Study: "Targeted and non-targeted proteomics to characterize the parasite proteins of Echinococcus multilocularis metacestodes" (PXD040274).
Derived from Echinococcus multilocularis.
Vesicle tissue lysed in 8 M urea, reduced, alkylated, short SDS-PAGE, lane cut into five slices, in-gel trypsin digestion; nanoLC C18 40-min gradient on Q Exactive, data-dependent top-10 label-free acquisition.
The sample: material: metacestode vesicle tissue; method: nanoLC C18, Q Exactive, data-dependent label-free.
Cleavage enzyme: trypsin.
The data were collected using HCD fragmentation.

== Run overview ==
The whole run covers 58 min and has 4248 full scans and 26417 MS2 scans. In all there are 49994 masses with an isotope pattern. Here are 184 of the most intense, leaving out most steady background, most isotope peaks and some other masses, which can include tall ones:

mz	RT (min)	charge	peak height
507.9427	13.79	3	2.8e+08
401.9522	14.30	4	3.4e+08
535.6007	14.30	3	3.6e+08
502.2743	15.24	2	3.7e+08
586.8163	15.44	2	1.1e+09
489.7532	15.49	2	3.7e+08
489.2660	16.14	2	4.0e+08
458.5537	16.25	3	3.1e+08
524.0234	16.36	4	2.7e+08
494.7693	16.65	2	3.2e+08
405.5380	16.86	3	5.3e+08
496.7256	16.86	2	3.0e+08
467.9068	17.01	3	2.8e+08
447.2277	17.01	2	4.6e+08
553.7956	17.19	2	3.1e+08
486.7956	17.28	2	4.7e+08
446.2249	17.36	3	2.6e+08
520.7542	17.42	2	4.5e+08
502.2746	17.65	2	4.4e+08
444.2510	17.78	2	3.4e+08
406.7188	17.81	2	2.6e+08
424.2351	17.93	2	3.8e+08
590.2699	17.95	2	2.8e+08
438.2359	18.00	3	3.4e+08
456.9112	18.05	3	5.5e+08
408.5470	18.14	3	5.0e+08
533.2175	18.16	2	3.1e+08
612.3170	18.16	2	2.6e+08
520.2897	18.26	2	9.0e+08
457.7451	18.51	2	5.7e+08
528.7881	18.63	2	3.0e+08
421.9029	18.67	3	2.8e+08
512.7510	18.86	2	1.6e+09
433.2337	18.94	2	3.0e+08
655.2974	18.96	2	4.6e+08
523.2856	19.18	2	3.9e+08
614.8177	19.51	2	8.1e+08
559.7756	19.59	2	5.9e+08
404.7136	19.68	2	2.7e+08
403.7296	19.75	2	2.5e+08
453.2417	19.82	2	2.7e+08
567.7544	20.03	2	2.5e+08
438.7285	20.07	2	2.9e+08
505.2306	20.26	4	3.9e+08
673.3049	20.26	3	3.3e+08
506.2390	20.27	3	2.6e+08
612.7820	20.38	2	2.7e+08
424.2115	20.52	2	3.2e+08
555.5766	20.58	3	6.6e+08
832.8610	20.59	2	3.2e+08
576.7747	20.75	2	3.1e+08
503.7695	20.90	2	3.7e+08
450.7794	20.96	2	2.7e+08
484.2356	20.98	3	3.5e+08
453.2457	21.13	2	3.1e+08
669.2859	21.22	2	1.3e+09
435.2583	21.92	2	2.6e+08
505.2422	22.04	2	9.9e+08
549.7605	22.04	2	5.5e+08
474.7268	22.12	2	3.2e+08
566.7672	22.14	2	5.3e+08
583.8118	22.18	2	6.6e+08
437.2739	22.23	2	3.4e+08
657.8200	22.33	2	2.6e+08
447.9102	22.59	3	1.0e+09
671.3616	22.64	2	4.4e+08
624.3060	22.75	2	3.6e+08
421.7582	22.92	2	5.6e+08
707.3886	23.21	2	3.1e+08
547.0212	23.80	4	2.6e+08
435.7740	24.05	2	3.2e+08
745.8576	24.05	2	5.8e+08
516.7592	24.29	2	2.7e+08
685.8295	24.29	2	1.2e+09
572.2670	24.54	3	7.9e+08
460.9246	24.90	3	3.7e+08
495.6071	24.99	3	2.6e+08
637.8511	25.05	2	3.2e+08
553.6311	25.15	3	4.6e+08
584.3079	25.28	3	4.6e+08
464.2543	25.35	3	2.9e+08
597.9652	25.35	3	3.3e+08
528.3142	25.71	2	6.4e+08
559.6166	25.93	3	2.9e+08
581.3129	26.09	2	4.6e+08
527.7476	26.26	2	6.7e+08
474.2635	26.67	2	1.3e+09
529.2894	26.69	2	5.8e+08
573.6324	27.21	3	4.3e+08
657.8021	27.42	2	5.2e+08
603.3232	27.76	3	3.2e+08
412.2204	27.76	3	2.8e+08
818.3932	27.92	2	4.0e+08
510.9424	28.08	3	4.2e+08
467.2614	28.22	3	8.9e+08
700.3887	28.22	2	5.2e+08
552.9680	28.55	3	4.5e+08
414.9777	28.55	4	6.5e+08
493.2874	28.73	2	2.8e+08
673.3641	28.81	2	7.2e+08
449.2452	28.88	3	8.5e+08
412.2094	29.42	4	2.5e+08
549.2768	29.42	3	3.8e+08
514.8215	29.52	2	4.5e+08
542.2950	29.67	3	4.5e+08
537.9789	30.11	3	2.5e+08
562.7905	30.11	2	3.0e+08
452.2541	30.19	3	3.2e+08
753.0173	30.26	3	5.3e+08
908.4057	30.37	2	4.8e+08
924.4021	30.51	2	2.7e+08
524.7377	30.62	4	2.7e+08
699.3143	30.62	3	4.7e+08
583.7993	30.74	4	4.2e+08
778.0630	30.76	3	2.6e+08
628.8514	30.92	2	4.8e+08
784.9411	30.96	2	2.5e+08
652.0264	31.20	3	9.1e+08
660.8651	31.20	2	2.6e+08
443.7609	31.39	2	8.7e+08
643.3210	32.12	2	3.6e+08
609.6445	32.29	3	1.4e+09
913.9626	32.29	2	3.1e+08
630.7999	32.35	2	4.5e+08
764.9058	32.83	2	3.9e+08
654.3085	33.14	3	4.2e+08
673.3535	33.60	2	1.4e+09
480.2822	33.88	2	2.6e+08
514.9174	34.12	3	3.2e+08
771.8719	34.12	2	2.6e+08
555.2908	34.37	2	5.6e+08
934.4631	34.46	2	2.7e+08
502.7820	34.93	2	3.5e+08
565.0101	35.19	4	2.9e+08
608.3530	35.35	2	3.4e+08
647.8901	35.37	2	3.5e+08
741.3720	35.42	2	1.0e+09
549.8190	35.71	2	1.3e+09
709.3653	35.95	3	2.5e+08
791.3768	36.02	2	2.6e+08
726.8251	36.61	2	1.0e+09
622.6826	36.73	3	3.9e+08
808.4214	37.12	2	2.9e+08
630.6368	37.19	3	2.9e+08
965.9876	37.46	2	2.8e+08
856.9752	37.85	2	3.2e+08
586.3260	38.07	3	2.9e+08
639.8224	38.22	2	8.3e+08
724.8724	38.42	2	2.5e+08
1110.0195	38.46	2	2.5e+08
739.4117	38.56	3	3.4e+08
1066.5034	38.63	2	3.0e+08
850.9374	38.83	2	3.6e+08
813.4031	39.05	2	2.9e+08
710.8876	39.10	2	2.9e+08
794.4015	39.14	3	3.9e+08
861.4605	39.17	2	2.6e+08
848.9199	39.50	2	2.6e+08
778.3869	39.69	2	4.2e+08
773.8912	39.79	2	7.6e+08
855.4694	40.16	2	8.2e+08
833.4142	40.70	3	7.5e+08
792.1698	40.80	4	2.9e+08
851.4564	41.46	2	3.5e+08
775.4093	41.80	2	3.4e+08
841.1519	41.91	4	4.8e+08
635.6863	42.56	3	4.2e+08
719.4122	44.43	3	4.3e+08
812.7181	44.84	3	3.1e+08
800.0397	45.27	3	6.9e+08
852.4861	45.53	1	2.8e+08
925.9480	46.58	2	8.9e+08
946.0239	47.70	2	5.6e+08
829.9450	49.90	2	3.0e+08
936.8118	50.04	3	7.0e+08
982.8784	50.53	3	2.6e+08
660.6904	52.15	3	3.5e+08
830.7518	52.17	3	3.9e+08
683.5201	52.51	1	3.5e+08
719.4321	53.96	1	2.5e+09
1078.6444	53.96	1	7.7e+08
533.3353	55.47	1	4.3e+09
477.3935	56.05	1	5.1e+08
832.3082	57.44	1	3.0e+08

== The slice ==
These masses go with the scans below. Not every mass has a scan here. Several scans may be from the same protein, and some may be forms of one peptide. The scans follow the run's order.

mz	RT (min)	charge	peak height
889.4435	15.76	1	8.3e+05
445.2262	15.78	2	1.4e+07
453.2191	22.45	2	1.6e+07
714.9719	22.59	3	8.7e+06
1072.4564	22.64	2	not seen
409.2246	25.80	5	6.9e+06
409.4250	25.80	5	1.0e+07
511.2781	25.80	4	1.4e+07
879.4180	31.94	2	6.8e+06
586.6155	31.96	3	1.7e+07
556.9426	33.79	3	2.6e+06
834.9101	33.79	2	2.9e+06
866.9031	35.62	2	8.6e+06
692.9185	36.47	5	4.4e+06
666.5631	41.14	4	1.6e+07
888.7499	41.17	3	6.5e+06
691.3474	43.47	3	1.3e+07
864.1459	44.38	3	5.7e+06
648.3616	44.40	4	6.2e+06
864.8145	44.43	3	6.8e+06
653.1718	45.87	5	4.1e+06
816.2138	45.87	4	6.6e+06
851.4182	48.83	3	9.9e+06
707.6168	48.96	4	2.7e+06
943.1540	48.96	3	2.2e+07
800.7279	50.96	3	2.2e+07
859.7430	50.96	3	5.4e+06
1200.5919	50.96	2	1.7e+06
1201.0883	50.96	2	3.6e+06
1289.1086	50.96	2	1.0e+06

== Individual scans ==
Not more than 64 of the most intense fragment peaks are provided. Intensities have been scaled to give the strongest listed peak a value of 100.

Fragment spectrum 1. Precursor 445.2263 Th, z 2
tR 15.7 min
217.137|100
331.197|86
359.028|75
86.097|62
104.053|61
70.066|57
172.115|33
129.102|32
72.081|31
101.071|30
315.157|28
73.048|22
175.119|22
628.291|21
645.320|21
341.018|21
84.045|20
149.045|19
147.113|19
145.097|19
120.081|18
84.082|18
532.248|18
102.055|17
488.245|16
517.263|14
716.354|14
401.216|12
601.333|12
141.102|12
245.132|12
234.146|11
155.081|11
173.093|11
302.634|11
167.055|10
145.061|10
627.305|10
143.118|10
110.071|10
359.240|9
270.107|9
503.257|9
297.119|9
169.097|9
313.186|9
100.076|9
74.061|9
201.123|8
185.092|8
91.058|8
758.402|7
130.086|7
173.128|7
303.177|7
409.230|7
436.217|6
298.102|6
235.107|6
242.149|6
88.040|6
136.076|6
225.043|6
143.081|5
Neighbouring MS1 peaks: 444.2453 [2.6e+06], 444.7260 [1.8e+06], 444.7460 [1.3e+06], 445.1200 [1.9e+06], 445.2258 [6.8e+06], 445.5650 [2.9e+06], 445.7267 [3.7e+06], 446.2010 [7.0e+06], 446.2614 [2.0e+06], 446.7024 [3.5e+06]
Suggested sequence: MLQADPSK
Est. probability: 99%
Ion assignments: 70.07 imm P, 84.05 imm Q-NH3, 84.08 imm K-NH3, 86.10 imm L/I, 88.04 imm D, 101.07 imm Q, 104.05 imm M, 129.10 y1-H2O, 130.09 y1-NH3, 147.11 y1, 185.09 internal-PS, 217.14 a2, 234.15 y2, 242.15 internal-LQ, 245.13 b2, 313.19 y3-H2O, 331.20 y3, 436.22 precursor-H2O^2, 517.26 y5, 627.31 y6-H2O, 628.29 y6-NH3, 645.32 y6, 758.40 y7

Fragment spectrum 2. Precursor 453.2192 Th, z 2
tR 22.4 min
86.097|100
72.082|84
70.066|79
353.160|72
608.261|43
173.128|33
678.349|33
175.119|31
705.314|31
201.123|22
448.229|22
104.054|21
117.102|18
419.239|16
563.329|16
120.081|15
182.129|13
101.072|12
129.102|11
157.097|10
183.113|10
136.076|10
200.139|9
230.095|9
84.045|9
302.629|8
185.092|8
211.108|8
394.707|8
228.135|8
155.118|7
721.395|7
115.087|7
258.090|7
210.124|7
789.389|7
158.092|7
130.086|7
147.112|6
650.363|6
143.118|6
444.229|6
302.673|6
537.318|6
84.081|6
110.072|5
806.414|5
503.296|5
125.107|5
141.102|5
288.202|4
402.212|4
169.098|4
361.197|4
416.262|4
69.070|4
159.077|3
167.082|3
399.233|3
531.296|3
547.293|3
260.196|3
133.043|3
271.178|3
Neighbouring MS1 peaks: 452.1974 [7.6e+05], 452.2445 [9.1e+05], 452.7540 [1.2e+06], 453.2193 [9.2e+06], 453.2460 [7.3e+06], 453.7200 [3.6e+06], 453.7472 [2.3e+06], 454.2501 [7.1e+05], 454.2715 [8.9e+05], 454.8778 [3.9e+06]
Suggested sequence: LSPC[+57.0215]SWR
Est. probability: 99%
Ion assignments: 70.07 imm P, 86.10 imm L/I, 133.04 imm C(cam), 157.10 internal-SP-CO, 158.09 y1-NH3, 167.08 internal-SP-H2O, 173.13 a2, 175.12 y1, 183.11 b2-H2O, 185.09 internal-SP, 201.12 b2, 230.10 internal-PC[+57.0215]-CO, 258.09 internal-PC[+57.0215], 353.16 y5^2, 361.20 y2, 448.23 y3, 608.26 y4, 705.31 y5

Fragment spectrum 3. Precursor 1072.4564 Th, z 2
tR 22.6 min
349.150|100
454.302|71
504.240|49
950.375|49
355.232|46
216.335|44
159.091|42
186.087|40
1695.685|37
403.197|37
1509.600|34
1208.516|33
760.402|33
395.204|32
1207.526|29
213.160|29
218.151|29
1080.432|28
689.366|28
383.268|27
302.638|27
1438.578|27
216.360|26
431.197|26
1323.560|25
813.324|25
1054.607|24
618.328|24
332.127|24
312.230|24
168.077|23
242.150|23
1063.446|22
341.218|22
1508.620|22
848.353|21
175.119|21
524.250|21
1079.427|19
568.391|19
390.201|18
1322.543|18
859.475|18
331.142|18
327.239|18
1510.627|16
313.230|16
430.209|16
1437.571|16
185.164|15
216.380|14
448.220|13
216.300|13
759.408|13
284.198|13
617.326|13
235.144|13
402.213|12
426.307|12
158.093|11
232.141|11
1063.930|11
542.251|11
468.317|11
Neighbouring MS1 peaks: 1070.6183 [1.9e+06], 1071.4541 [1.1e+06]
Suggested sequence: QGYVWADDKEHC[+57.0215]EEYGR at M+2
Est. probability: 99%
Ion assignments: 158.09 a2, 159.09 imm W, 168.08 b2-H2O, 175.12 y1, 186.09 b2, 232.14 y2, 331.14 b3-H2O, 332.13 b3-NH3, 349.15 b3, 395.20 y3, 430.21 b4-H2O, 431.20 b4-NH3, 448.22 b4, 524.25 y4, 813.32 y6, 950.38 y7, 1079.43 y8, 1080.43 y8 M+1, 1207.53 y9, 1322.54 y10, 1437.57 y11, 1438.58 y11 M+1, 1508.62 y12

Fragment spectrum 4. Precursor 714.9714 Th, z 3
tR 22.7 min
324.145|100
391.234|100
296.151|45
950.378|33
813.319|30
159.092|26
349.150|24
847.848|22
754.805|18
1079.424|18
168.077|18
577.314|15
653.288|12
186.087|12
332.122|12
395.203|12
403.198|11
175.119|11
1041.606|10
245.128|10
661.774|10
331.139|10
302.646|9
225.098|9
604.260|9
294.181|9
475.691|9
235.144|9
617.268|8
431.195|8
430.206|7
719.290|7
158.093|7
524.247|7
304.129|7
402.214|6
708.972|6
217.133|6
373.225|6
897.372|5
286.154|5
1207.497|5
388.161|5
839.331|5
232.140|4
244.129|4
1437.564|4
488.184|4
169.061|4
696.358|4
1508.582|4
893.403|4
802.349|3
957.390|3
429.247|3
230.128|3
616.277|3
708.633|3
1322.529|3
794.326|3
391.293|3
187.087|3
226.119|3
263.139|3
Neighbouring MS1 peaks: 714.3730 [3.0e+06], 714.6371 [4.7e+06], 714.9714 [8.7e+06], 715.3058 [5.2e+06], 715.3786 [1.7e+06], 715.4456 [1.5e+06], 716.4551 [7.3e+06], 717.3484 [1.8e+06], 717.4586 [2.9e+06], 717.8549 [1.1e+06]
Suggested sequence: QGYVWADDKEHC[+57.0215]EEYGR at M+1
Est. probability: 99%
Ion assignments: 158.09 a2, 159.09 imm W, 168.08 b2-H2O, 169.06 b2-NH3, 175.12 y1, 186.09 b2, 232.14 y2, 235.14 internal-YV-CO, 244.13 internal-DK, 263.14 internal-YV, 286.15 internal-VW, 331.14 b3-H2O, 332.12 b3-NH3, 349.15 b3, 395.20 y3, 430.21 b4-H2O, 431.20 b4-NH3, 475.69 y7^2, 524.25 y4, 604.26 y9^2, 617.27 b5-NH3, 653.29 y5, 661.77 y10^2, 708.63 precursor-H2O^3, 708.97 precursor-H2O^3 M+1, 719.29 y11^2, 754.81 y12^2, 802.35 b7-H2O, 813.32 y6, 839.33 y13-NH3^2, 847.85 y13^2, 897.37 y14^2, 950.38 y7, 1079.42 y8, 1322.53 y10, 1437.56 y11

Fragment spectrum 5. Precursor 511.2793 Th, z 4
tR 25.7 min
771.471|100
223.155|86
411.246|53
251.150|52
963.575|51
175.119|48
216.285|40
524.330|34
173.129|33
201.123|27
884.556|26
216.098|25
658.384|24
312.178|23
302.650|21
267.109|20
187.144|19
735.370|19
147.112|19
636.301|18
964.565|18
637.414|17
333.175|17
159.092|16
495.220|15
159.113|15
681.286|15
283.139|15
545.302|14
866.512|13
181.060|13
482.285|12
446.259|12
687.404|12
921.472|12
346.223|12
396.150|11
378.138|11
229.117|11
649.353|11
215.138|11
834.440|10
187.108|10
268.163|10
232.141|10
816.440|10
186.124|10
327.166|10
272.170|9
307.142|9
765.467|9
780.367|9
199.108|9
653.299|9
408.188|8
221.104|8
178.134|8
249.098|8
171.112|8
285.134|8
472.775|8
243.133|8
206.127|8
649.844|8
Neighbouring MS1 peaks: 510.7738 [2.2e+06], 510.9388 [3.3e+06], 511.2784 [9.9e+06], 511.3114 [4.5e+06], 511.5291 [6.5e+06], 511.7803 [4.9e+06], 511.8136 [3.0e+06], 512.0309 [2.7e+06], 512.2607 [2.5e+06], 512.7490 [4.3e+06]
Suggested sequence: VEEHWVNGKPTQLLVHR
Est. probability: 99%
Ion assignments: 159.09 imm W, 175.12 y1, 201.12 a2, 206.13 y3^2, 229.12 b2, 312.18 y2, 327.17 internal-PTQ, 378.14 internal-EEH-H2O, 396.15 internal-EEH, 411.25 y3, 482.29 y8^2, 495.22 b4, 524.33 y4, 637.41 y5, 765.47 y6, 780.37 b6, 816.44 b14^2, 866.51 y7, 963.58 y8
Likely also present: HIILLAEGR [z=2] - 232.14 y2, 251.15 b2, 545.30 y5, 658.38 y6, 771.47 y7, 884.56 y8

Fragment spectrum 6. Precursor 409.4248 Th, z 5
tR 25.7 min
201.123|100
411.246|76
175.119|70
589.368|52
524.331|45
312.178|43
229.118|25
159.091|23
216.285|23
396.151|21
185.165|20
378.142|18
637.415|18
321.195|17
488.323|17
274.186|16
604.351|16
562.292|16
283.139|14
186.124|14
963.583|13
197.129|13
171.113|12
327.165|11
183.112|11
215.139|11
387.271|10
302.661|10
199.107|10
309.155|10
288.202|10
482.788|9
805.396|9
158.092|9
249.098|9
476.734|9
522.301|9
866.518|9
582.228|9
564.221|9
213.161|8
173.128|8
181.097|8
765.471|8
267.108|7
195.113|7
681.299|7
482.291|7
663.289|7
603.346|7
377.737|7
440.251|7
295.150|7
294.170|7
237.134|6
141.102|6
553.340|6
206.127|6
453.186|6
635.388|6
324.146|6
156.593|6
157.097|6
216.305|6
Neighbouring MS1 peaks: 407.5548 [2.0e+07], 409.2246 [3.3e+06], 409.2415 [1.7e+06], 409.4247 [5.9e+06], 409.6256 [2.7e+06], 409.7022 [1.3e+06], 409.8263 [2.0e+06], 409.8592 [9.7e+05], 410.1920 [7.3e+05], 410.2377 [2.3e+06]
Suggested sequence: VEEHWVNGKPTQLLVHR at M+1
Est. probability: 95%
Ion assignments: 156.59 y2^2, 158.09 y1-NH3, 159.09 imm W, 171.11 internal-PT-CO, 175.12 y1, 181.10 internal-PT-H2O, 185.17 internal-LV-CO, 186.12 internal-GK, 199.11 internal-PT, 201.12 a2, 206.13 y3^2, 213.16 internal-LV, 229.12 b2, 237.13 internal-VH, 249.10 internal-EH-H2O, 267.11 internal-EH, 294.17 y2-H2O, 295.15 y2-NH3, 309.16 internal-PTQ-H2O, 312.18 y2, 324.15 internal-HW, 327.17 internal-PTQ, 378.14 internal-EEH-H2O, 396.15 internal-EEH, 411.25 y3, 440.25 internal-PTQL, 453.19 internal-EHW, 482.29 y8^2, 482.79 y8^2 M+1, 524.33 y4, 582.23 internal-EEHW, 637.42 y5, 663.29 b5-H2O, 681.30 b5, 765.47 y6, 866.52 y7, 963.58 y8

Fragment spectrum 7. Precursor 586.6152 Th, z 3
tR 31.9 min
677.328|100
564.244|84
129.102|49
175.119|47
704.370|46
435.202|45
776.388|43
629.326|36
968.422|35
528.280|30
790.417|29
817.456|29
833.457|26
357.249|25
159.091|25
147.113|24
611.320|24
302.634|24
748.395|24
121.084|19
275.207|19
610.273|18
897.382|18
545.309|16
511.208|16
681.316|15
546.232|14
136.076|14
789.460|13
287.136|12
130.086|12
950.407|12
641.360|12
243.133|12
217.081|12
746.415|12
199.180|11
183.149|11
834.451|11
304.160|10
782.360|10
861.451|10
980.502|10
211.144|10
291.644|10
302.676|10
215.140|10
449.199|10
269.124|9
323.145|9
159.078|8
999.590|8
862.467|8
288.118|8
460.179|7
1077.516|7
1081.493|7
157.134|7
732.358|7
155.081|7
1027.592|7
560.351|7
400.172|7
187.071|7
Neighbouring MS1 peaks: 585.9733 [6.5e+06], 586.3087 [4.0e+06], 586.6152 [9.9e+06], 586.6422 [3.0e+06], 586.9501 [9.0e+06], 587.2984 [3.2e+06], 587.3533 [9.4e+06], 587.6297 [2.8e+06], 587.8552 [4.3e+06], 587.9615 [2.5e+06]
Suggested sequence: GMGHQVATDALLEMER
Est. probability: 99%
Ion assignments: 159.08 internal-DA-CO, 175.12 y1, 187.07 internal-DA, 215.14 internal-LE-CO, 217.08 internal-TD, 243.13 internal-LE, 287.14 y2-NH3, 288.12 internal-ATD, 304.16 y2, 323.15 internal-GHQ, 435.20 y3, 449.20 b9^2, 511.21 b5, 546.23 y4-H2O, 564.24 y4, 610.27 b6, 677.33 y5, 681.32 b7, 776.39 y14-H2O^2, 782.36 b8, 790.42 y6, 861.45 y7, 897.38 b9, 950.41 b10-H2O, 968.42 b10, 1077.52 y9, 1081.49 b11

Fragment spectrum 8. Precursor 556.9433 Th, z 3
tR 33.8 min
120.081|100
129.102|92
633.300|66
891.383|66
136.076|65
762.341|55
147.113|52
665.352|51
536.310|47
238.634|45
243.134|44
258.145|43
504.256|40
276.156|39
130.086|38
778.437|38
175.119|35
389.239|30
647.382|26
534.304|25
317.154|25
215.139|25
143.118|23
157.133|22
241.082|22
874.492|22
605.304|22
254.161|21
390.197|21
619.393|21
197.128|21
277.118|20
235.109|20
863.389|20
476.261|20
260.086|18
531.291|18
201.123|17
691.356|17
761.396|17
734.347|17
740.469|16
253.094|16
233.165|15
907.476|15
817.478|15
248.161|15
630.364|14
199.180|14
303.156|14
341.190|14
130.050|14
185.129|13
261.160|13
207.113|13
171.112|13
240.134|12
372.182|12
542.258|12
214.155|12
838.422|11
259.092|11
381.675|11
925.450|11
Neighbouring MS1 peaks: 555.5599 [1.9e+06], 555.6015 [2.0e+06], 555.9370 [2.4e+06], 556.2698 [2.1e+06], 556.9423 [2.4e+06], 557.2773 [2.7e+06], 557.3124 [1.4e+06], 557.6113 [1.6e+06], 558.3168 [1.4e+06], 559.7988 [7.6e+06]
Suggested sequence: PRSYEEELEFLEK
Est. probability: 99%
Ion assignments: 120.08 imm F, 129.10 y1-H2O, 130.09 y1-NH3, 136.08 imm Y, 147.11 y1, 215.14 internal-EL-CO, 233.17 internal-FL-CO, 241.08 internal-EE-H2O, 243.13 internal-EL, 254.16 b2, 258.15 y2-H2O, 259.09 internal-EE, 261.16 internal-FL, 276.16 y2, 277.12 internal-EF, 317.15 b5^2, 341.19 b3, 381.68 b6^2, 389.24 y3, 476.26 a4, 504.26 b4, 536.31 y4, 605.30 a5, 633.30 b5, 665.35 y5, 734.35 a6, 762.34 b6, 778.44 y6, 863.39 a7, 891.38 b7, 907.48 y7

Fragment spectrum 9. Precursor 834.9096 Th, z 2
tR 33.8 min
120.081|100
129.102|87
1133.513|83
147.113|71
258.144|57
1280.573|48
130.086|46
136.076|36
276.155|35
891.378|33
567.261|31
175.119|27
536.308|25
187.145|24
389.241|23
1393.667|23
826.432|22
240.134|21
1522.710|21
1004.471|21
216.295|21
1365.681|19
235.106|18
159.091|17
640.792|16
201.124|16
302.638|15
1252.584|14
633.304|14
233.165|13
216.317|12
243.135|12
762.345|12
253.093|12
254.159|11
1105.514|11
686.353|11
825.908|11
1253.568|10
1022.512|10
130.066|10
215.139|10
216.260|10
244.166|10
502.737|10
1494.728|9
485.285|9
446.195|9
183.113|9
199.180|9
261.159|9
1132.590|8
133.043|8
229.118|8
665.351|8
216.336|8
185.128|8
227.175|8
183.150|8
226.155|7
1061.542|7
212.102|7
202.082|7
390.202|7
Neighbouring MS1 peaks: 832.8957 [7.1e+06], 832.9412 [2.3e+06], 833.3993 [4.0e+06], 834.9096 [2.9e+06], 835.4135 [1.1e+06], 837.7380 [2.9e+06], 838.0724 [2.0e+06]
Same neutral mass as scan 8, at another charge and at about the same time. Shared peaks include scan 8's b5, b6, b7, y1, y2, y3, y4 and y5.
Suggested sequence: PRSYEEELEFLEK
Est. probability: 99%
Ion assignments: 120.08 imm F, 129.10 y1-H2O, 130.09 y1-NH3, 136.08 imm Y, 147.11 y1, 215.14 internal-EL-CO, 233.17 internal-FL-CO, 243.14 internal-EL, 254.16 b2, 258.14 y2-H2O, 261.16 internal-FL, 276.16 y2, 389.24 y3, 390.20 internal-LEF, 446.20 b7^2, 502.74 b8^2, 536.31 y4, 567.26 b9^2, 633.30 b5, 640.79 b10^2, 665.35 y5, 762.35 b6, 825.91 precursor-H2O^2, 891.38 b7, 1004.47 b8, 1105.51 a9, 1133.51 b9, 1252.58 a10, 1280.57 b10, 1393.67 b11, 1522.71 b12

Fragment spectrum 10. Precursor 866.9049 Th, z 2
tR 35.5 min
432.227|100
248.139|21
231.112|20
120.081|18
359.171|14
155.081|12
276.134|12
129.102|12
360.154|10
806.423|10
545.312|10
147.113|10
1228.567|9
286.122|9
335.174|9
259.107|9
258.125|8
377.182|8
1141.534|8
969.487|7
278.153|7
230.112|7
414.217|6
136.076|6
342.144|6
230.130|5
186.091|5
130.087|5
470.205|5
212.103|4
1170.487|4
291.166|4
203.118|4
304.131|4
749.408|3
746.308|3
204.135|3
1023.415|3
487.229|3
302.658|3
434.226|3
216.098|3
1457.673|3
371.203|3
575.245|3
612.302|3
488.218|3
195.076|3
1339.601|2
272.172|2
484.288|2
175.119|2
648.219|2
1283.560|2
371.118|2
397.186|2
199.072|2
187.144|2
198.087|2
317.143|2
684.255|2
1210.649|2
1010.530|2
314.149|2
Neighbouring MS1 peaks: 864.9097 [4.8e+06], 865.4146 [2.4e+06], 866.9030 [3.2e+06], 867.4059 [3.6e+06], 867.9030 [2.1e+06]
Suggested sequence: QFTQSGDYGGFLPGMK
Est. probability: 99%
Ion assignments: 120.08 imm F, 129.10 y1-H2O, 130.09 y1-NH3, 136.08 imm Y, 147.11 y1, 155.08 internal-PG, 198.09 internal-QS-H2O, 212.10 internal-TQ-H2O, 216.10 internal-QS, 230.11 internal-TQ, 248.14 a2, 258.13 b2-H2O, 259.11 b2-NH3, 276.13 b2, 278.15 y2, 286.12 internal-PGM, 317.14 internal-TQS, 335.17 y3, 359.17 b3-H2O, 360.15 b3-NH3, 377.18 b3, 414.22 y4-H2O, 432.23 y4, 487.23 b4-H2O, 488.22 b4-NH3, 545.31 y5, 575.25 b5-NH3, 746.31 b7-H2O, 749.41 y7, 806.42 y8, 969.49 y9, 1023.42 b10-H2O, 1141.53 y11, 1170.49 b11-H2O, 1228.57 y12, 1283.56 b12-H2O, 1339.60 y13-NH3, 1457.67 y14

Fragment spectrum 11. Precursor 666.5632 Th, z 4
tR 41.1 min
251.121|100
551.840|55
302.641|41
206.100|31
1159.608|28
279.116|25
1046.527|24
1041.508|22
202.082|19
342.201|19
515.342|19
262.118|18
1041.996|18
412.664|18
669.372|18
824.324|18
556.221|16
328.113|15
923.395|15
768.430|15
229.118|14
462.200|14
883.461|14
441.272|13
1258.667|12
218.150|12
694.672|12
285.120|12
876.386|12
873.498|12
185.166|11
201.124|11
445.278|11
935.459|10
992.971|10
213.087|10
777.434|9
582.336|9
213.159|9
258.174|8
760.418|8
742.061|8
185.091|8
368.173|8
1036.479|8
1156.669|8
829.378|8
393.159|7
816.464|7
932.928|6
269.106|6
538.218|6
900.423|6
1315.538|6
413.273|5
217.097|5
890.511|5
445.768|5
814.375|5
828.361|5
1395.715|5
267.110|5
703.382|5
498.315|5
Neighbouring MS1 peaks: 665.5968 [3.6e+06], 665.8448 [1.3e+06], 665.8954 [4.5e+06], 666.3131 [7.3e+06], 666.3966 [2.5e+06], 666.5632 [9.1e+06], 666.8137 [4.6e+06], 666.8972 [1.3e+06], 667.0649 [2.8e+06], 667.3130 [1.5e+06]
Suggested sequence: MFNSTPDDLDMHVIYDVSHNIAK at M+1
Est. probability: 99%
Ion assignments: 201.12 y2-NH3, 218.15 y2, 251.12 a2, 279.12 b2, 328.11 internal-PDD, 368.17 internal-MHV, 393.16 b3, 445.28 y4, 556.22 internal-PDDLD, 582.34 y5, 669.37 y6, 694.67 y18^3, 768.43 y7, 883.46 y8, 935.46 y16^2, 992.97 y17^2, 1041.51 y18^2, 1046.53 y9, 1159.61 y10, 1258.67 y11, 1395.72 y12

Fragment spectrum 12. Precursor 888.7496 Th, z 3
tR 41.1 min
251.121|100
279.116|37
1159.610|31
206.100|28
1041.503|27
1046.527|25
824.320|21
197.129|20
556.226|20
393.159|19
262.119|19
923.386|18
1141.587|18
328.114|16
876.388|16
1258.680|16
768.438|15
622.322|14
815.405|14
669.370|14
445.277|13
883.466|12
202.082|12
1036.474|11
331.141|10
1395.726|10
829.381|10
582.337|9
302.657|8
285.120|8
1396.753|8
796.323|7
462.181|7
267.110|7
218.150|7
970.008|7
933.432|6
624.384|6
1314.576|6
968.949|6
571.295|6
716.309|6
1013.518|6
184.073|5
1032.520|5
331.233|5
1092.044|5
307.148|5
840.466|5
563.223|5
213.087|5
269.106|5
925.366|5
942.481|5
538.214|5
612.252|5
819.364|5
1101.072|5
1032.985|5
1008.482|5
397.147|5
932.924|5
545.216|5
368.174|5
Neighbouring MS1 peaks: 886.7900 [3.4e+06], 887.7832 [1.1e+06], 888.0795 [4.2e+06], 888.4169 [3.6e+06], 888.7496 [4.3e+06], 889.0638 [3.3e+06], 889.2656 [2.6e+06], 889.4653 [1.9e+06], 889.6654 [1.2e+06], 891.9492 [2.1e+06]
Suggested sequence: MFNSTPDDLDMHVIYDVSHNIAK at M+2
Est. probability: 99%
Ion assignments: 184.07 internal-NS-H2O, 202.08 internal-NS, 213.09 internal-PD, 218.15 y2, 251.12 a2, 262.12 internal-FN, 269.11 internal-MH, 279.12 b2, 328.11 internal-PDD, 331.23 y3, 368.17 internal-MHV, 393.16 b3, 445.28 y4, 462.18 b4-H2O, 556.23 internal-PDDLD, 563.22 b5-H2O, 582.34 y5, 669.37 y6, 768.44 y7, 883.47 y8, 1032.99 y18-NH3^2, 1041.50 y18^2, 1046.53 y9, 1159.61 y10, 1258.68 y11, 1395.73 y12

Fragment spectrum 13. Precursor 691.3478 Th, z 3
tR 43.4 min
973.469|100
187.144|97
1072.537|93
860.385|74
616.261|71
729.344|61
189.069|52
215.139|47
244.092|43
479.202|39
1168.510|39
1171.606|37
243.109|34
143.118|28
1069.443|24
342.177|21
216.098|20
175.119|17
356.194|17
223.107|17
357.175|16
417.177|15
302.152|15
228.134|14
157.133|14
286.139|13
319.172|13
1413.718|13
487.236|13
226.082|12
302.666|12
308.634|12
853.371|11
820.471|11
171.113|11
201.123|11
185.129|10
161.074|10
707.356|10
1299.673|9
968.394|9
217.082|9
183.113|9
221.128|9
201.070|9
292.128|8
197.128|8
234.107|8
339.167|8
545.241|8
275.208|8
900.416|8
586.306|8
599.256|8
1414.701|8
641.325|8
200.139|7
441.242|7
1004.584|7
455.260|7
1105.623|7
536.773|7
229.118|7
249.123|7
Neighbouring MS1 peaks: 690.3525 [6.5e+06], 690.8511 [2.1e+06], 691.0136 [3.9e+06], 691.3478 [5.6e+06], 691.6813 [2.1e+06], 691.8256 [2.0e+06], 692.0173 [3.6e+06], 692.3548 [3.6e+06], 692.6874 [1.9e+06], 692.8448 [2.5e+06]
Suggested sequence: MGIDQLNQVVLMIHC[+57.0215]GSR at M+1
Est. probability: 99%
Ion assignments: 143.12 internal-GI-CO, 161.07 a2, 171.11 internal-GI, 175.12 y1, 189.07 b2, 200.14 internal-LN-CO, 201.12 internal-ID-CO, 216.10 internal-DQ-CO, 228.13 internal-LN, 229.12 internal-ID, 243.11 internal-NQ, 244.09 internal-DQ, 286.14 internal-GID, 302.15 b3, 308.63 y5^2, 319.17 y3, 342.18 internal-NQV, 356.19 internal-QLN, 357.18 internal-IDQ, 417.18 b4, 441.24 internal-NQVV, 455.26 internal-LNQV, 479.20 y4, 487.24 y8^2, 536.77 y9^2, 545.24 b5, 586.31 y10^2, 616.26 y5, 641.33 y11-H2O^2, 707.36 y12^2, 729.34 y6, 860.39 y7, 900.42 b8, 973.47 y8, 1072.54 y9, 1171.61 y10, 1299.67 y11, 1413.72 y12

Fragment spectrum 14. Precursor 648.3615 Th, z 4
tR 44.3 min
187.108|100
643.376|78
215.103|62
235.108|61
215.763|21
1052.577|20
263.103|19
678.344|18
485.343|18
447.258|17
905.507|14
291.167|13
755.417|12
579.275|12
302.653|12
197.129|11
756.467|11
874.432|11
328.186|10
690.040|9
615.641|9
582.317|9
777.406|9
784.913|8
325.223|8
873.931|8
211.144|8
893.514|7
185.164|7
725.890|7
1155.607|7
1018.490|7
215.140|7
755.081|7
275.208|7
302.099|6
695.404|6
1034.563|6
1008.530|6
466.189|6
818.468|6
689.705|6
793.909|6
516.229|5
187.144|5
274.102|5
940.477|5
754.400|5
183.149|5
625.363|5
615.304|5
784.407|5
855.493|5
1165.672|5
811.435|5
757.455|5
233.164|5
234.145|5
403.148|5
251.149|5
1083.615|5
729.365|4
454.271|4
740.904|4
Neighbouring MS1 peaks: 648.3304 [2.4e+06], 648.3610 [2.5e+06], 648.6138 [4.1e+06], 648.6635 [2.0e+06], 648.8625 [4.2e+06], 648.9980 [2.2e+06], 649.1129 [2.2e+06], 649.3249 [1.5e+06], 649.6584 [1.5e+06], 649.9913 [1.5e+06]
Suggested sequence: DVLPVKEQLTQALFDHIPVGVGSK
Est. probability: 99%
Ion assignments: 183.15 internal-LP-CO, 187.11 a2, 187.14 internal-LT-CO, 197.13 internal-PV, 211.14 internal-LP, 215.10 b2, 215.14 internal-LT, 234.15 y2, 235.11 internal-FD-CO, 251.15 internal-HI, 263.10 internal-FD, 291.17 y3, 325.22 internal-PVK, 328.19 b3, 447.26 y5, 625.36 y7-H2O, 643.38 y7, 689.71 y19^3, 690.04 y19^3 M+1, 695.40 internal-PVKEQL, 725.89 y14-NH3^2, 755.08 y21^3, 755.42 y21^3 M+1, 756.47 y8, 784.91 y15^2, 893.51 y9, 905.51 y17^2, 1008.53 y10, 1083.62 y20^2, 1155.61 y11
Likely also present: YGIQITDSQYVVLC[+57.0215]MR [z=3] - 466.19 y3, 579.28 y4, 678.34 y5, 777.41 y6, 940.48 y7

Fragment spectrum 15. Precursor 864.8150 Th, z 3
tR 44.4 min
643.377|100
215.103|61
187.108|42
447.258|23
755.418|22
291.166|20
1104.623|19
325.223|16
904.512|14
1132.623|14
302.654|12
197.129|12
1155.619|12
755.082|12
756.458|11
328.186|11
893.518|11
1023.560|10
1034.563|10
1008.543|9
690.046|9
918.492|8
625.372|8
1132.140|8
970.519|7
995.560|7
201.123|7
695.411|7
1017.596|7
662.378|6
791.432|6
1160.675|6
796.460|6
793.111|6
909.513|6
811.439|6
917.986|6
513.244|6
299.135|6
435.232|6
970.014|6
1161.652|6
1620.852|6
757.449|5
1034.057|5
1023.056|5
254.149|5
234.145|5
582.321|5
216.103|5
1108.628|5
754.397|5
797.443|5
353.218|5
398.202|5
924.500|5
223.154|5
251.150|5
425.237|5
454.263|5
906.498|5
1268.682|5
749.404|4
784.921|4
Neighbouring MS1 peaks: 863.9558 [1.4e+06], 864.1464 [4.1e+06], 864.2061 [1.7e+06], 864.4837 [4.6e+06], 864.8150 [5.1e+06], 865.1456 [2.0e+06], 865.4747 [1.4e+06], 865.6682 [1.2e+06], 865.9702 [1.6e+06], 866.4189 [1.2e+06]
Suggested sequence: DVLPVKEQLTQALFDHIPVGVGSK at M+2
Est. probability: 99%
Ion assignments: 187.11 a2, 197.13 internal-PV, 215.10 b2, 223.15 internal-HI-CO, 234.15 y2, 251.15 internal-HI, 254.15 internal-PVG, 291.17 y3, 325.22 internal-PVK, 328.19 b3, 353.22 internal-PVGV, 425.24 b4, 447.26 y5, 454.26 internal-PVKE, 513.24 internal-LFDH, 582.32 internal-PVKEQ, 625.37 y7-H2O, 643.38 y7, 695.41 internal-PVKEQL, 755.08 y21^3, 755.42 y21^3 M+1, 756.46 y8, 784.92 y15^2, 893.52 y9, 909.51 b8, 917.99 b16^2, 918.49 b16^2 M+1, 970.01 y18^2, 970.52 y18^2 M+1, 1008.54 y10, 1023.06 b18^2, 1023.56 b18^2 M+1, 1034.06 y19^2, 1034.56 y19^2 M+1, 1132.14 y21^2, 1155.62 y11, 1268.68 y12

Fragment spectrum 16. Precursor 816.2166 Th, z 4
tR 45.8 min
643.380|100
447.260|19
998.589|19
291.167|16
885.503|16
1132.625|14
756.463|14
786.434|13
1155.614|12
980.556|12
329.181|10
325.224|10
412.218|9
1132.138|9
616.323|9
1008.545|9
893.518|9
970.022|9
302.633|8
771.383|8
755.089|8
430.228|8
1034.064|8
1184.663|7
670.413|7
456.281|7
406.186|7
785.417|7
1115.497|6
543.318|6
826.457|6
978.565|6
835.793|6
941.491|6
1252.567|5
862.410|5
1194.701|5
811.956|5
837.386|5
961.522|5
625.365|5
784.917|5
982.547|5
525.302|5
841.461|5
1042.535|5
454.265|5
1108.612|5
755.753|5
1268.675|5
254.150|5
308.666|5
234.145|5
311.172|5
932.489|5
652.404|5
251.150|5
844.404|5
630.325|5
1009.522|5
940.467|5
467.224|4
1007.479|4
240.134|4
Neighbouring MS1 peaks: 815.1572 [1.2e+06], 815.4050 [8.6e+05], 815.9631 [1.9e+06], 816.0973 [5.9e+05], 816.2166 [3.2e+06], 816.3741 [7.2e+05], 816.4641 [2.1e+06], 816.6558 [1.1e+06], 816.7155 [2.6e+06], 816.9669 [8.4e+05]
Suggested sequence: TNLTLKDVLPVKEQLTQALFDHIPVGVGSK at M+1
Est. probability: 99%
Ion assignments: 234.15 y2, 251.15 internal-HI, 254.15 internal-PVG, 291.17 y3, 311.17 b3-H2O, 325.22 internal-PVK, 329.18 b3, 412.22 b4-H2O, 430.23 b4, 447.26 y5, 454.27 internal-PVKE, 456.28 internal-LKDV, 525.30 b5-H2O, 543.32 b5, 625.37 y7-H2O, 643.38 y7, 755.09 y21^3, 756.46 y8, 784.92 y15^2, 785.42 y15^2 M+1, 786.43 b7, 835.79 b22^3, 841.46 y16^2, 885.50 b8, 893.52 y9, 970.02 y18^2, 998.59 b9, 1008.55 y10, 1034.06 y19^2, 1132.14 y21^2, 1155.61 y11, 1184.66 b21^2, 1194.70 b11

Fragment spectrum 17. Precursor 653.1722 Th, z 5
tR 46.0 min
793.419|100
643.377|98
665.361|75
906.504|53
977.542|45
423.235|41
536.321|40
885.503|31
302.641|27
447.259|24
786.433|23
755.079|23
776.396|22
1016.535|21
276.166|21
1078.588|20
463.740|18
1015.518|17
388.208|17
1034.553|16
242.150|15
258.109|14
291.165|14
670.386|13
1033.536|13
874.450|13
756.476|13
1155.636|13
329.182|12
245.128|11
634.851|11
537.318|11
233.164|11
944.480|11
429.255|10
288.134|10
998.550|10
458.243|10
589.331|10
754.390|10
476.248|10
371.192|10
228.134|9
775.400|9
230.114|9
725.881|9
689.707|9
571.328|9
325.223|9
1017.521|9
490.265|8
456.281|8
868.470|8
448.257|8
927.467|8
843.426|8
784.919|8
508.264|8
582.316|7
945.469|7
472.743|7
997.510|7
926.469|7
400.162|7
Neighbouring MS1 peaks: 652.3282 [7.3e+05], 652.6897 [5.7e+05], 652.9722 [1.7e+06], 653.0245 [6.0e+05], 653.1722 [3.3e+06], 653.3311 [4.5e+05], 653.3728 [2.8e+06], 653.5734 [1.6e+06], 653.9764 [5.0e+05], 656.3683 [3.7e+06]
Suggested sequence: TNLTLKDVLPVKEQLTQALFDHIPVGVGSK at M+1
Est. probability: 85%
Next best: anything else - 15%
Ion assignments: 291.17 y3, 325.22 internal-PVK, 329.18 b3, 371.19 internal-EQL, 400.16 internal-FDH, 447.26 y5, 456.28 internal-LKDV, 634.85 y12^2, 643.38 y7, 689.71 y19^3, 725.88 y14-NH3^2, 755.08 y21^3, 756.48 y8, 784.92 y15^2, 786.43 b7, 868.47 b8-NH3, 885.50 b8, 1155.64 y11

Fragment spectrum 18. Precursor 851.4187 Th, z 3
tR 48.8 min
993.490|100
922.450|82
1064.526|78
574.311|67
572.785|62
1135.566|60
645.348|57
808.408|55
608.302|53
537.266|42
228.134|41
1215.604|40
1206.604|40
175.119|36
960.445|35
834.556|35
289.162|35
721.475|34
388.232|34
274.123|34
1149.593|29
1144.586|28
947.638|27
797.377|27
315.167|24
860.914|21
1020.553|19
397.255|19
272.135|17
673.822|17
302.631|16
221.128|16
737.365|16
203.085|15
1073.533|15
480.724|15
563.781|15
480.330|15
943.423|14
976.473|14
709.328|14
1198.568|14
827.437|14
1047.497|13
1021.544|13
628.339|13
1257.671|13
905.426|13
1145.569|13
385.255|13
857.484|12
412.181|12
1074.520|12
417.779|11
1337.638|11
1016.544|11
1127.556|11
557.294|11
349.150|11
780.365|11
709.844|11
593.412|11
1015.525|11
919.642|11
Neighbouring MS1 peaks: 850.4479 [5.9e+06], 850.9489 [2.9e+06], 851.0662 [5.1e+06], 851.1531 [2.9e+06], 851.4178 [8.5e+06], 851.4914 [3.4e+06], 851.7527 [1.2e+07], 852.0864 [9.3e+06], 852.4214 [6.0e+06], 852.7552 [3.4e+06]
Suggested sequence: INSPEGQAYLAAMAAAANYAWVNR
Est. probability: 99%
Ion assignments: 175.12 y1, 203.09 internal-AM, 228.13 b2, 272.14 y2-NH3, 274.12 internal-AAM, 289.16 y2, 315.17 b3, 349.15 internal-ANY, 388.23 y3, 412.18 internal-PEGQ, 574.31 y4, 645.35 y5, 797.38 b8, 808.41 y6, 905.43 y7-NH3, 922.45 y7, 943.42 b9-NH3, 960.45 b9, 976.47 y8-NH3, 993.49 y8, 1047.50 y9-NH3, 1064.53 y9, 1073.53 b10, 1135.57 y10, 1198.57 b12-NH3, 1206.60 y11, 1215.60 b12, 1337.64 y12

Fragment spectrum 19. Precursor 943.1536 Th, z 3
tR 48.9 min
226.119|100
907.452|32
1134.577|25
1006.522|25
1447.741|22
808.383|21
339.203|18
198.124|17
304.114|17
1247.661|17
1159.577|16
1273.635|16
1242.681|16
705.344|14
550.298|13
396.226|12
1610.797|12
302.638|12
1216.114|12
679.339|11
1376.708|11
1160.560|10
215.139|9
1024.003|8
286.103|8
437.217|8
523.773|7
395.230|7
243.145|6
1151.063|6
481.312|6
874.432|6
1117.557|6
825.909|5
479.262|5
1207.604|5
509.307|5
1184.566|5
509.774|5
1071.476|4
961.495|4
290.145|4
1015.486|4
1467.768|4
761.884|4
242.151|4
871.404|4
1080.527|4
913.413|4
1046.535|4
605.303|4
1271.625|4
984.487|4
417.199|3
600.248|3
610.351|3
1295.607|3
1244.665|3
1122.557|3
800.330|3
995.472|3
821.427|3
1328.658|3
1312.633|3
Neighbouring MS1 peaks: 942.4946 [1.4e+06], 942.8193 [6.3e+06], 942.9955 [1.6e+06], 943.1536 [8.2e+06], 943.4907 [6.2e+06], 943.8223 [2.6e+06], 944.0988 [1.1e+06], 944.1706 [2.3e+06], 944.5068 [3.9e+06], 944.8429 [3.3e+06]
Suggested sequence: GLPQLGTLGAGNHYAEIQVVEEIFDR at M+1
Est. probability: 99%
Ion assignments: 198.12 internal-PQ-CO, 215.14 internal-TL, 226.12 internal-PQ, 242.15 internal-QL, 290.15 y2, 339.20 internal-LPQ, 396.23 b4, 437.22 y3, 481.31 a5, 509.31 b5, 550.30 y4, 610.35 internal-PQLGTL, 679.34 y5, 808.38 y6, 874.43 y14^2, 907.45 y7, 995.47 y17^2, 1006.52 y8, 1015.49 y18-NH3^2, 1024.00 y18^2, 1080.53 y19^2, 1117.56 y9-NH3, 1122.56 y20-NH3^2, 1134.58 y9, 1151.06 y21-NH3^2, 1159.58 y21^2, 1207.60 y22-NH3^2, 1216.11 y22^2, 1247.66 y10, 1271.63 y23-NH3^2, 1328.66 y24^2, 1376.71 y11, 1447.74 y12, 1610.80 y13

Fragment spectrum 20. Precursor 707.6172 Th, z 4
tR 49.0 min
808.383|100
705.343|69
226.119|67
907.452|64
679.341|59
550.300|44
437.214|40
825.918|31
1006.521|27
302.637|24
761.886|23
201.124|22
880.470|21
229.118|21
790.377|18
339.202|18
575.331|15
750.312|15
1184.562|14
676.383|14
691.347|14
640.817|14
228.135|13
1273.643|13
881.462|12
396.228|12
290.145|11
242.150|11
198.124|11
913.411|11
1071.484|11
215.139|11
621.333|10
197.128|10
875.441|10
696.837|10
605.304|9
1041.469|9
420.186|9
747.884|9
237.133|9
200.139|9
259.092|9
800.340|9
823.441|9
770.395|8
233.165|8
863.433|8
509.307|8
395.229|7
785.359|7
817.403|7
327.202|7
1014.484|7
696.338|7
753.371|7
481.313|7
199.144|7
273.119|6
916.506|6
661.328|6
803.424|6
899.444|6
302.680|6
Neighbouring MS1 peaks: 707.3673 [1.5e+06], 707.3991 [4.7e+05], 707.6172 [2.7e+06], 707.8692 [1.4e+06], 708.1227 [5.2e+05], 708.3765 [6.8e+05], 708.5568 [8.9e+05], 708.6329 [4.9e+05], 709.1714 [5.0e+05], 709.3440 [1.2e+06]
Suggested sequence: GLPQLGTLGAGNHYAEIQVVEEIFDR at M+1
Est. probability: 90%
Ion assignments: 242.15 internal-LGA, 273.12 y2-NH3, 290.15 y2, 327.20 internal-QVV, 339.20 internal-LPQ, 396.23 b4, 420.19 y3-NH3, 437.21 y3, 481.31 a5, 509.31 b5, 550.30 y4, 661.33 y5-H2O, 679.34 y5, 790.38 y6-H2O, 808.38 y6, 907.45 y7, 1006.52 y8

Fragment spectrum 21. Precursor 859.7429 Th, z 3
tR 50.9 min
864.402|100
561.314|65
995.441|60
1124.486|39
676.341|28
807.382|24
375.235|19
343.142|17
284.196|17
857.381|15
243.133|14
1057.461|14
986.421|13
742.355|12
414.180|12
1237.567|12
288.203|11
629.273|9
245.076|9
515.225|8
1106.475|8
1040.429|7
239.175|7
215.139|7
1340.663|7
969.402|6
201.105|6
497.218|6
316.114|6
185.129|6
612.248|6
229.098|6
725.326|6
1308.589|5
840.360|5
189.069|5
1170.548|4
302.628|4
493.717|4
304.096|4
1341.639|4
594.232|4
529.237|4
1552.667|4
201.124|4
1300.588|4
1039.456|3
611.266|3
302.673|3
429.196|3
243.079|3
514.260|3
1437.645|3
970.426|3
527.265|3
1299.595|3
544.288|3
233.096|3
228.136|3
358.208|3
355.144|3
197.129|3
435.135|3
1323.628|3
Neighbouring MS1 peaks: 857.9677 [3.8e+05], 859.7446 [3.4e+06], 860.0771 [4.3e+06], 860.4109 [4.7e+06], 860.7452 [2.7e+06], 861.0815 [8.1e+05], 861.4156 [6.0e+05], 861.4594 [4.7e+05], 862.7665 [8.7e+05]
Suggested sequence: GIIPMNATNLDEALEMGMDWSLR
Est. probability: 99%
Ion assignments: 185.13 internal-AL, 189.07 internal-MG, 201.12 internal-SL, 215.14 internal-LE-CO, 228.14 internal-NL, 243.13 internal-LE, 245.08 internal-DE, 284.20 b3, 288.20 y2, 304.10 internal-GMD, 316.11 internal-DEA, 343.14 internal-PMN, 358.21 y3-NH3, 375.24 y3, 414.18 internal-PMNA, 429.20 internal-LDEA, 435.14 internal-MGMD, 515.23 internal-PMNAT, 544.29 y4-NH3, 561.31 y4, 629.27 internal-PMNATN, 676.34 y5, 807.38 y6, 864.40 y7, 995.44 y8, 1106.48 y9-H2O, 1124.49 y9, 1237.57 y10, 1323.63 b13-NH3, 1437.65 y12, 1552.67 y13

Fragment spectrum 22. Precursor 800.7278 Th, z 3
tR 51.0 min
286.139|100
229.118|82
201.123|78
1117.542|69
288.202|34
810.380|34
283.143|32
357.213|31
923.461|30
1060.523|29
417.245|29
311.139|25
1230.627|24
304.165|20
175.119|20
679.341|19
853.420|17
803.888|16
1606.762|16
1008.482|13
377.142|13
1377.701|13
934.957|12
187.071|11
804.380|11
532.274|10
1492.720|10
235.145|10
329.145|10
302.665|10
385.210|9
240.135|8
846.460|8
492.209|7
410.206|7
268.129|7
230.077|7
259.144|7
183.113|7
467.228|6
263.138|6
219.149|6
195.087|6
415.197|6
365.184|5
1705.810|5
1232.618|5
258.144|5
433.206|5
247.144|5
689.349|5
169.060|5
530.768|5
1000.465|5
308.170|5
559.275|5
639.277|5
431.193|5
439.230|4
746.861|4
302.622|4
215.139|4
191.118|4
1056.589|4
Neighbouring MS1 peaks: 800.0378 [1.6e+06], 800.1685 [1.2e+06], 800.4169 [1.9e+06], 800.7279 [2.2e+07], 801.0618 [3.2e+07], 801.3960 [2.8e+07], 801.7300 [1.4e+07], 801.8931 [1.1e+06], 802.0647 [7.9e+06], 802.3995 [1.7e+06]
Suggested sequence: VEGVFYVNDFLGHLMFDELR
Est. probability: 99%
Ion assignments: 169.06 internal-EG-H2O, 175.12 y1, 187.07 internal-EG, 195.09 internal-GH, 201.12 a2, 219.15 internal-VF-CO, 229.12 b2, 230.08 internal-ND, 235.15 internal-YV-CO, 247.14 internal-VF, 258.14 a3, 263.14 internal-YV, 268.13 b3-H2O, 283.14 internal-FY-CO, 286.14 b3, 288.20 y2, 304.17 internal-GVF, 308.17 internal-LGH, 311.14 internal-FY, 329.15 internal-VND, 357.21 a4, 377.14 internal-NDF, 385.21 b4, 410.21 internal-VFY, 417.25 y3, 433.21 internal-EGVF, 467.23 internal-GVFY, 492.21 internal-YVND, 530.77 y8^2, 532.27 b5, 559.28 y9^2, 679.34 y5, 689.35 y11^2, 746.86 y12^2, 803.89 y13^2, 810.38 y6, 853.42 y14^2, 923.46 y7, 934.96 b16^2, 1008.48 y16^2, 1060.52 y8, 1117.54 y9, 1230.63 y10, 1377.70 y11, 1492.72 y12, 1606.76 y13

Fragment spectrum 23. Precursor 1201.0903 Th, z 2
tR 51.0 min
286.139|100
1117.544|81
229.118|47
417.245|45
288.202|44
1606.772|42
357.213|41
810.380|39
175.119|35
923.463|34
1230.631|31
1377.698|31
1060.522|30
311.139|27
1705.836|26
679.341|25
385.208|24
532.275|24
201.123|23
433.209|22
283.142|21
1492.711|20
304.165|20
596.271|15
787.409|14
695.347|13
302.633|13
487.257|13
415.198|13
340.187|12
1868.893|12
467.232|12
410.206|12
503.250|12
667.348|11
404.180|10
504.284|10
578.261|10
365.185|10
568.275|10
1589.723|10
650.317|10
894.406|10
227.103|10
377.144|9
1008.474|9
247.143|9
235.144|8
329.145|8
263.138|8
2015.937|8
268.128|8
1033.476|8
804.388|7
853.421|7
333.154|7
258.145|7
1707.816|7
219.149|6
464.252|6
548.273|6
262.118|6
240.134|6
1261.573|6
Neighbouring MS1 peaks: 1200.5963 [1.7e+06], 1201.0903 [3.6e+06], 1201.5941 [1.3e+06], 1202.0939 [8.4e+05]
Suggested sequence: VEGVFYVNDFLGHLMFDELR at M+1
Est. probability: 99%
Ion assignments: 175.12 y1, 201.12 a2, 219.15 internal-VF-CO, 229.12 b2, 235.14 internal-YV-CO, 247.14 internal-VF, 258.15 a3, 263.14 internal-YV, 268.13 b3-H2O, 283.14 internal-FY-CO, 286.14 b3, 288.20 y2, 304.17 internal-GVF, 311.14 internal-FY, 329.15 internal-VND, 357.21 a4, 377.14 internal-NDF, 385.21 b4, 410.21 internal-VFY, 417.25 y3, 433.21 internal-EGVF, 504.28 a5, 532.28 b5, 679.34 y5, 810.38 y6, 853.42 y14^2, 923.46 y7, 1060.52 y8, 1117.54 y9, 1230.63 y10, 1377.70 y11, 1492.71 y12, 1606.77 y13, 1705.84 y14, 1868.89 b16

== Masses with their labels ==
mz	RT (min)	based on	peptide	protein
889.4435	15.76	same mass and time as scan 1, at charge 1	MLQADPSK	RNA-splicing ligase RtcB homolog (A0A068YG30)
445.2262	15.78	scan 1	MLQADPSK	RNA-splicing ligase RtcB homolog (A0A068YG30)
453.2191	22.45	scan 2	LSPC[+57.0215]SWR	RNA-splicing ligase RtcB homolog (A0A068YG30)
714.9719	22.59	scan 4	QGYVWADDKEHC[+57.0215]EEYGR at M+1	RNA-splicing ligase RtcB homolog (A0A068YG30)
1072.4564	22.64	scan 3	QGYVWADDKEHC[+57.0215]EEYGR at M+2	RNA-splicing ligase RtcB homolog (A0A068YG30)
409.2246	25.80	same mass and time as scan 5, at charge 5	VEEHWVNGKPTQLLVHR	RNA-splicing ligase RtcB homolog (A0A068YG30)
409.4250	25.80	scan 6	VEEHWVNGKPTQLLVHR at M+1	RNA-splicing ligase RtcB homolog (A0A068YG30)
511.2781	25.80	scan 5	VEEHWVNGKPTQLLVHR	RNA-splicing ligase RtcB homolog (A0A068YG30)
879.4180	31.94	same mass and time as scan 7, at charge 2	GMGHQVATDALLEMER	RNA-splicing ligase RtcB homolog (A0A068YG30)
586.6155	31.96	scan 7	GMGHQVATDALLEMER	RNA-splicing ligase RtcB homolog (A0A068YG30)
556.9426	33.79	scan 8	PRSYEEELEFLEK	RNA-splicing ligase RtcB homolog (A0A068YG30)
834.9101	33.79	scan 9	PRSYEEELEFLEK	RNA-splicing ligase RtcB homolog (A0A068YG30)
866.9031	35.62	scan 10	QFTQSGDYGGFLPGMK	RNA-splicing ligase RtcB homolog (A0A068YG30)
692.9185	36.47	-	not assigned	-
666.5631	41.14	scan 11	MFNSTPDDLDMHVIYDVSHNIAK at M+1	RNA-splicing ligase RtcB homolog (A0A068YG30)
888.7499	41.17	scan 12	MFNSTPDDLDMHVIYDVSHNIAK at M+2	RNA-splicing ligase RtcB homolog (A0A068YG30)
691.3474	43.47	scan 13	MGIDQLNQVVLMIHC[+57.0215]GSR at M+1	RNA-splicing ligase RtcB homolog (A0A068YG30)
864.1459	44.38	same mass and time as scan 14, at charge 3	DVLPVKEQLTQALFDHIPVGVGSK	RNA-splicing ligase RtcB homolog (A0A068YG30)
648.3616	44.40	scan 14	DVLPVKEQLTQALFDHIPVGVGSK	RNA-splicing ligase RtcB homolog (A0A068YG30)
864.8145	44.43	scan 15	DVLPVKEQLTQALFDHIPVGVGSK at M+2	RNA-splicing ligase RtcB homolog (A0A068YG30)
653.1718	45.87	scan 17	TNLTLKDVLPVKEQLTQALFDHIPVGVGSK at M+1	RNA-splicing ligase RtcB homolog (A0A068YG30)
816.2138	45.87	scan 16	TNLTLKDVLPVKEQLTQALFDHIPVGVGSK at M+1	RNA-splicing ligase RtcB homolog (A0A068YG30)
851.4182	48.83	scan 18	INSPEGQAYLAAMAAAANYAWVNR	RNA-splicing ligase RtcB homolog (A0A068YG30)
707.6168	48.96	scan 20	GLPQLGTLGAGNHYAEIQVVEEIFDR at M+1	RNA-splicing ligase RtcB homolog (A0A068YG30)
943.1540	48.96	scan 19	GLPQLGTLGAGNHYAEIQVVEEIFDR at M+1	RNA-splicing ligase RtcB homolog (A0A068YG30)
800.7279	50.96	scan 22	VEGVFYVNDFLGHLMFDELR	RNA-splicing ligase RtcB homolog (A0A068YG30)
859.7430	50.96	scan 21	GIIPMNATNLDEALEMGMDWSLR	RNA-splicing ligase RtcB homolog (A0A068YG30)
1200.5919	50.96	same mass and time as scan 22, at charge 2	VEGVFYVNDFLGHLMFDELR	RNA-splicing ligase RtcB homolog (A0A068YG30)
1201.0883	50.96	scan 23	VEGVFYVNDFLGHLMFDELR at M+1	RNA-splicing ligase RtcB homolog (A0A068YG30)
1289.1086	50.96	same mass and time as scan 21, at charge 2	GIIPMNATNLDEALEMGMDWSLR	RNA-splicing ligase RtcB homolog (A0A068YG30)

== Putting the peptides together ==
- Scans 1, 2, 3, 4, 5, 6, 7, 8, 9, 10, 11, 12, 13, 14, 15, 16, 17, 18, 19, 20, 21, 22 and 23: 15 peptides of RNA-splicing ligase RtcB homolog (EmuJ_001000200, A0A068YG30). These scans cover residues 2-21, 32-67, 129-206, 215-240, 246-279, 298-321 and 335-374 of its 505 residues.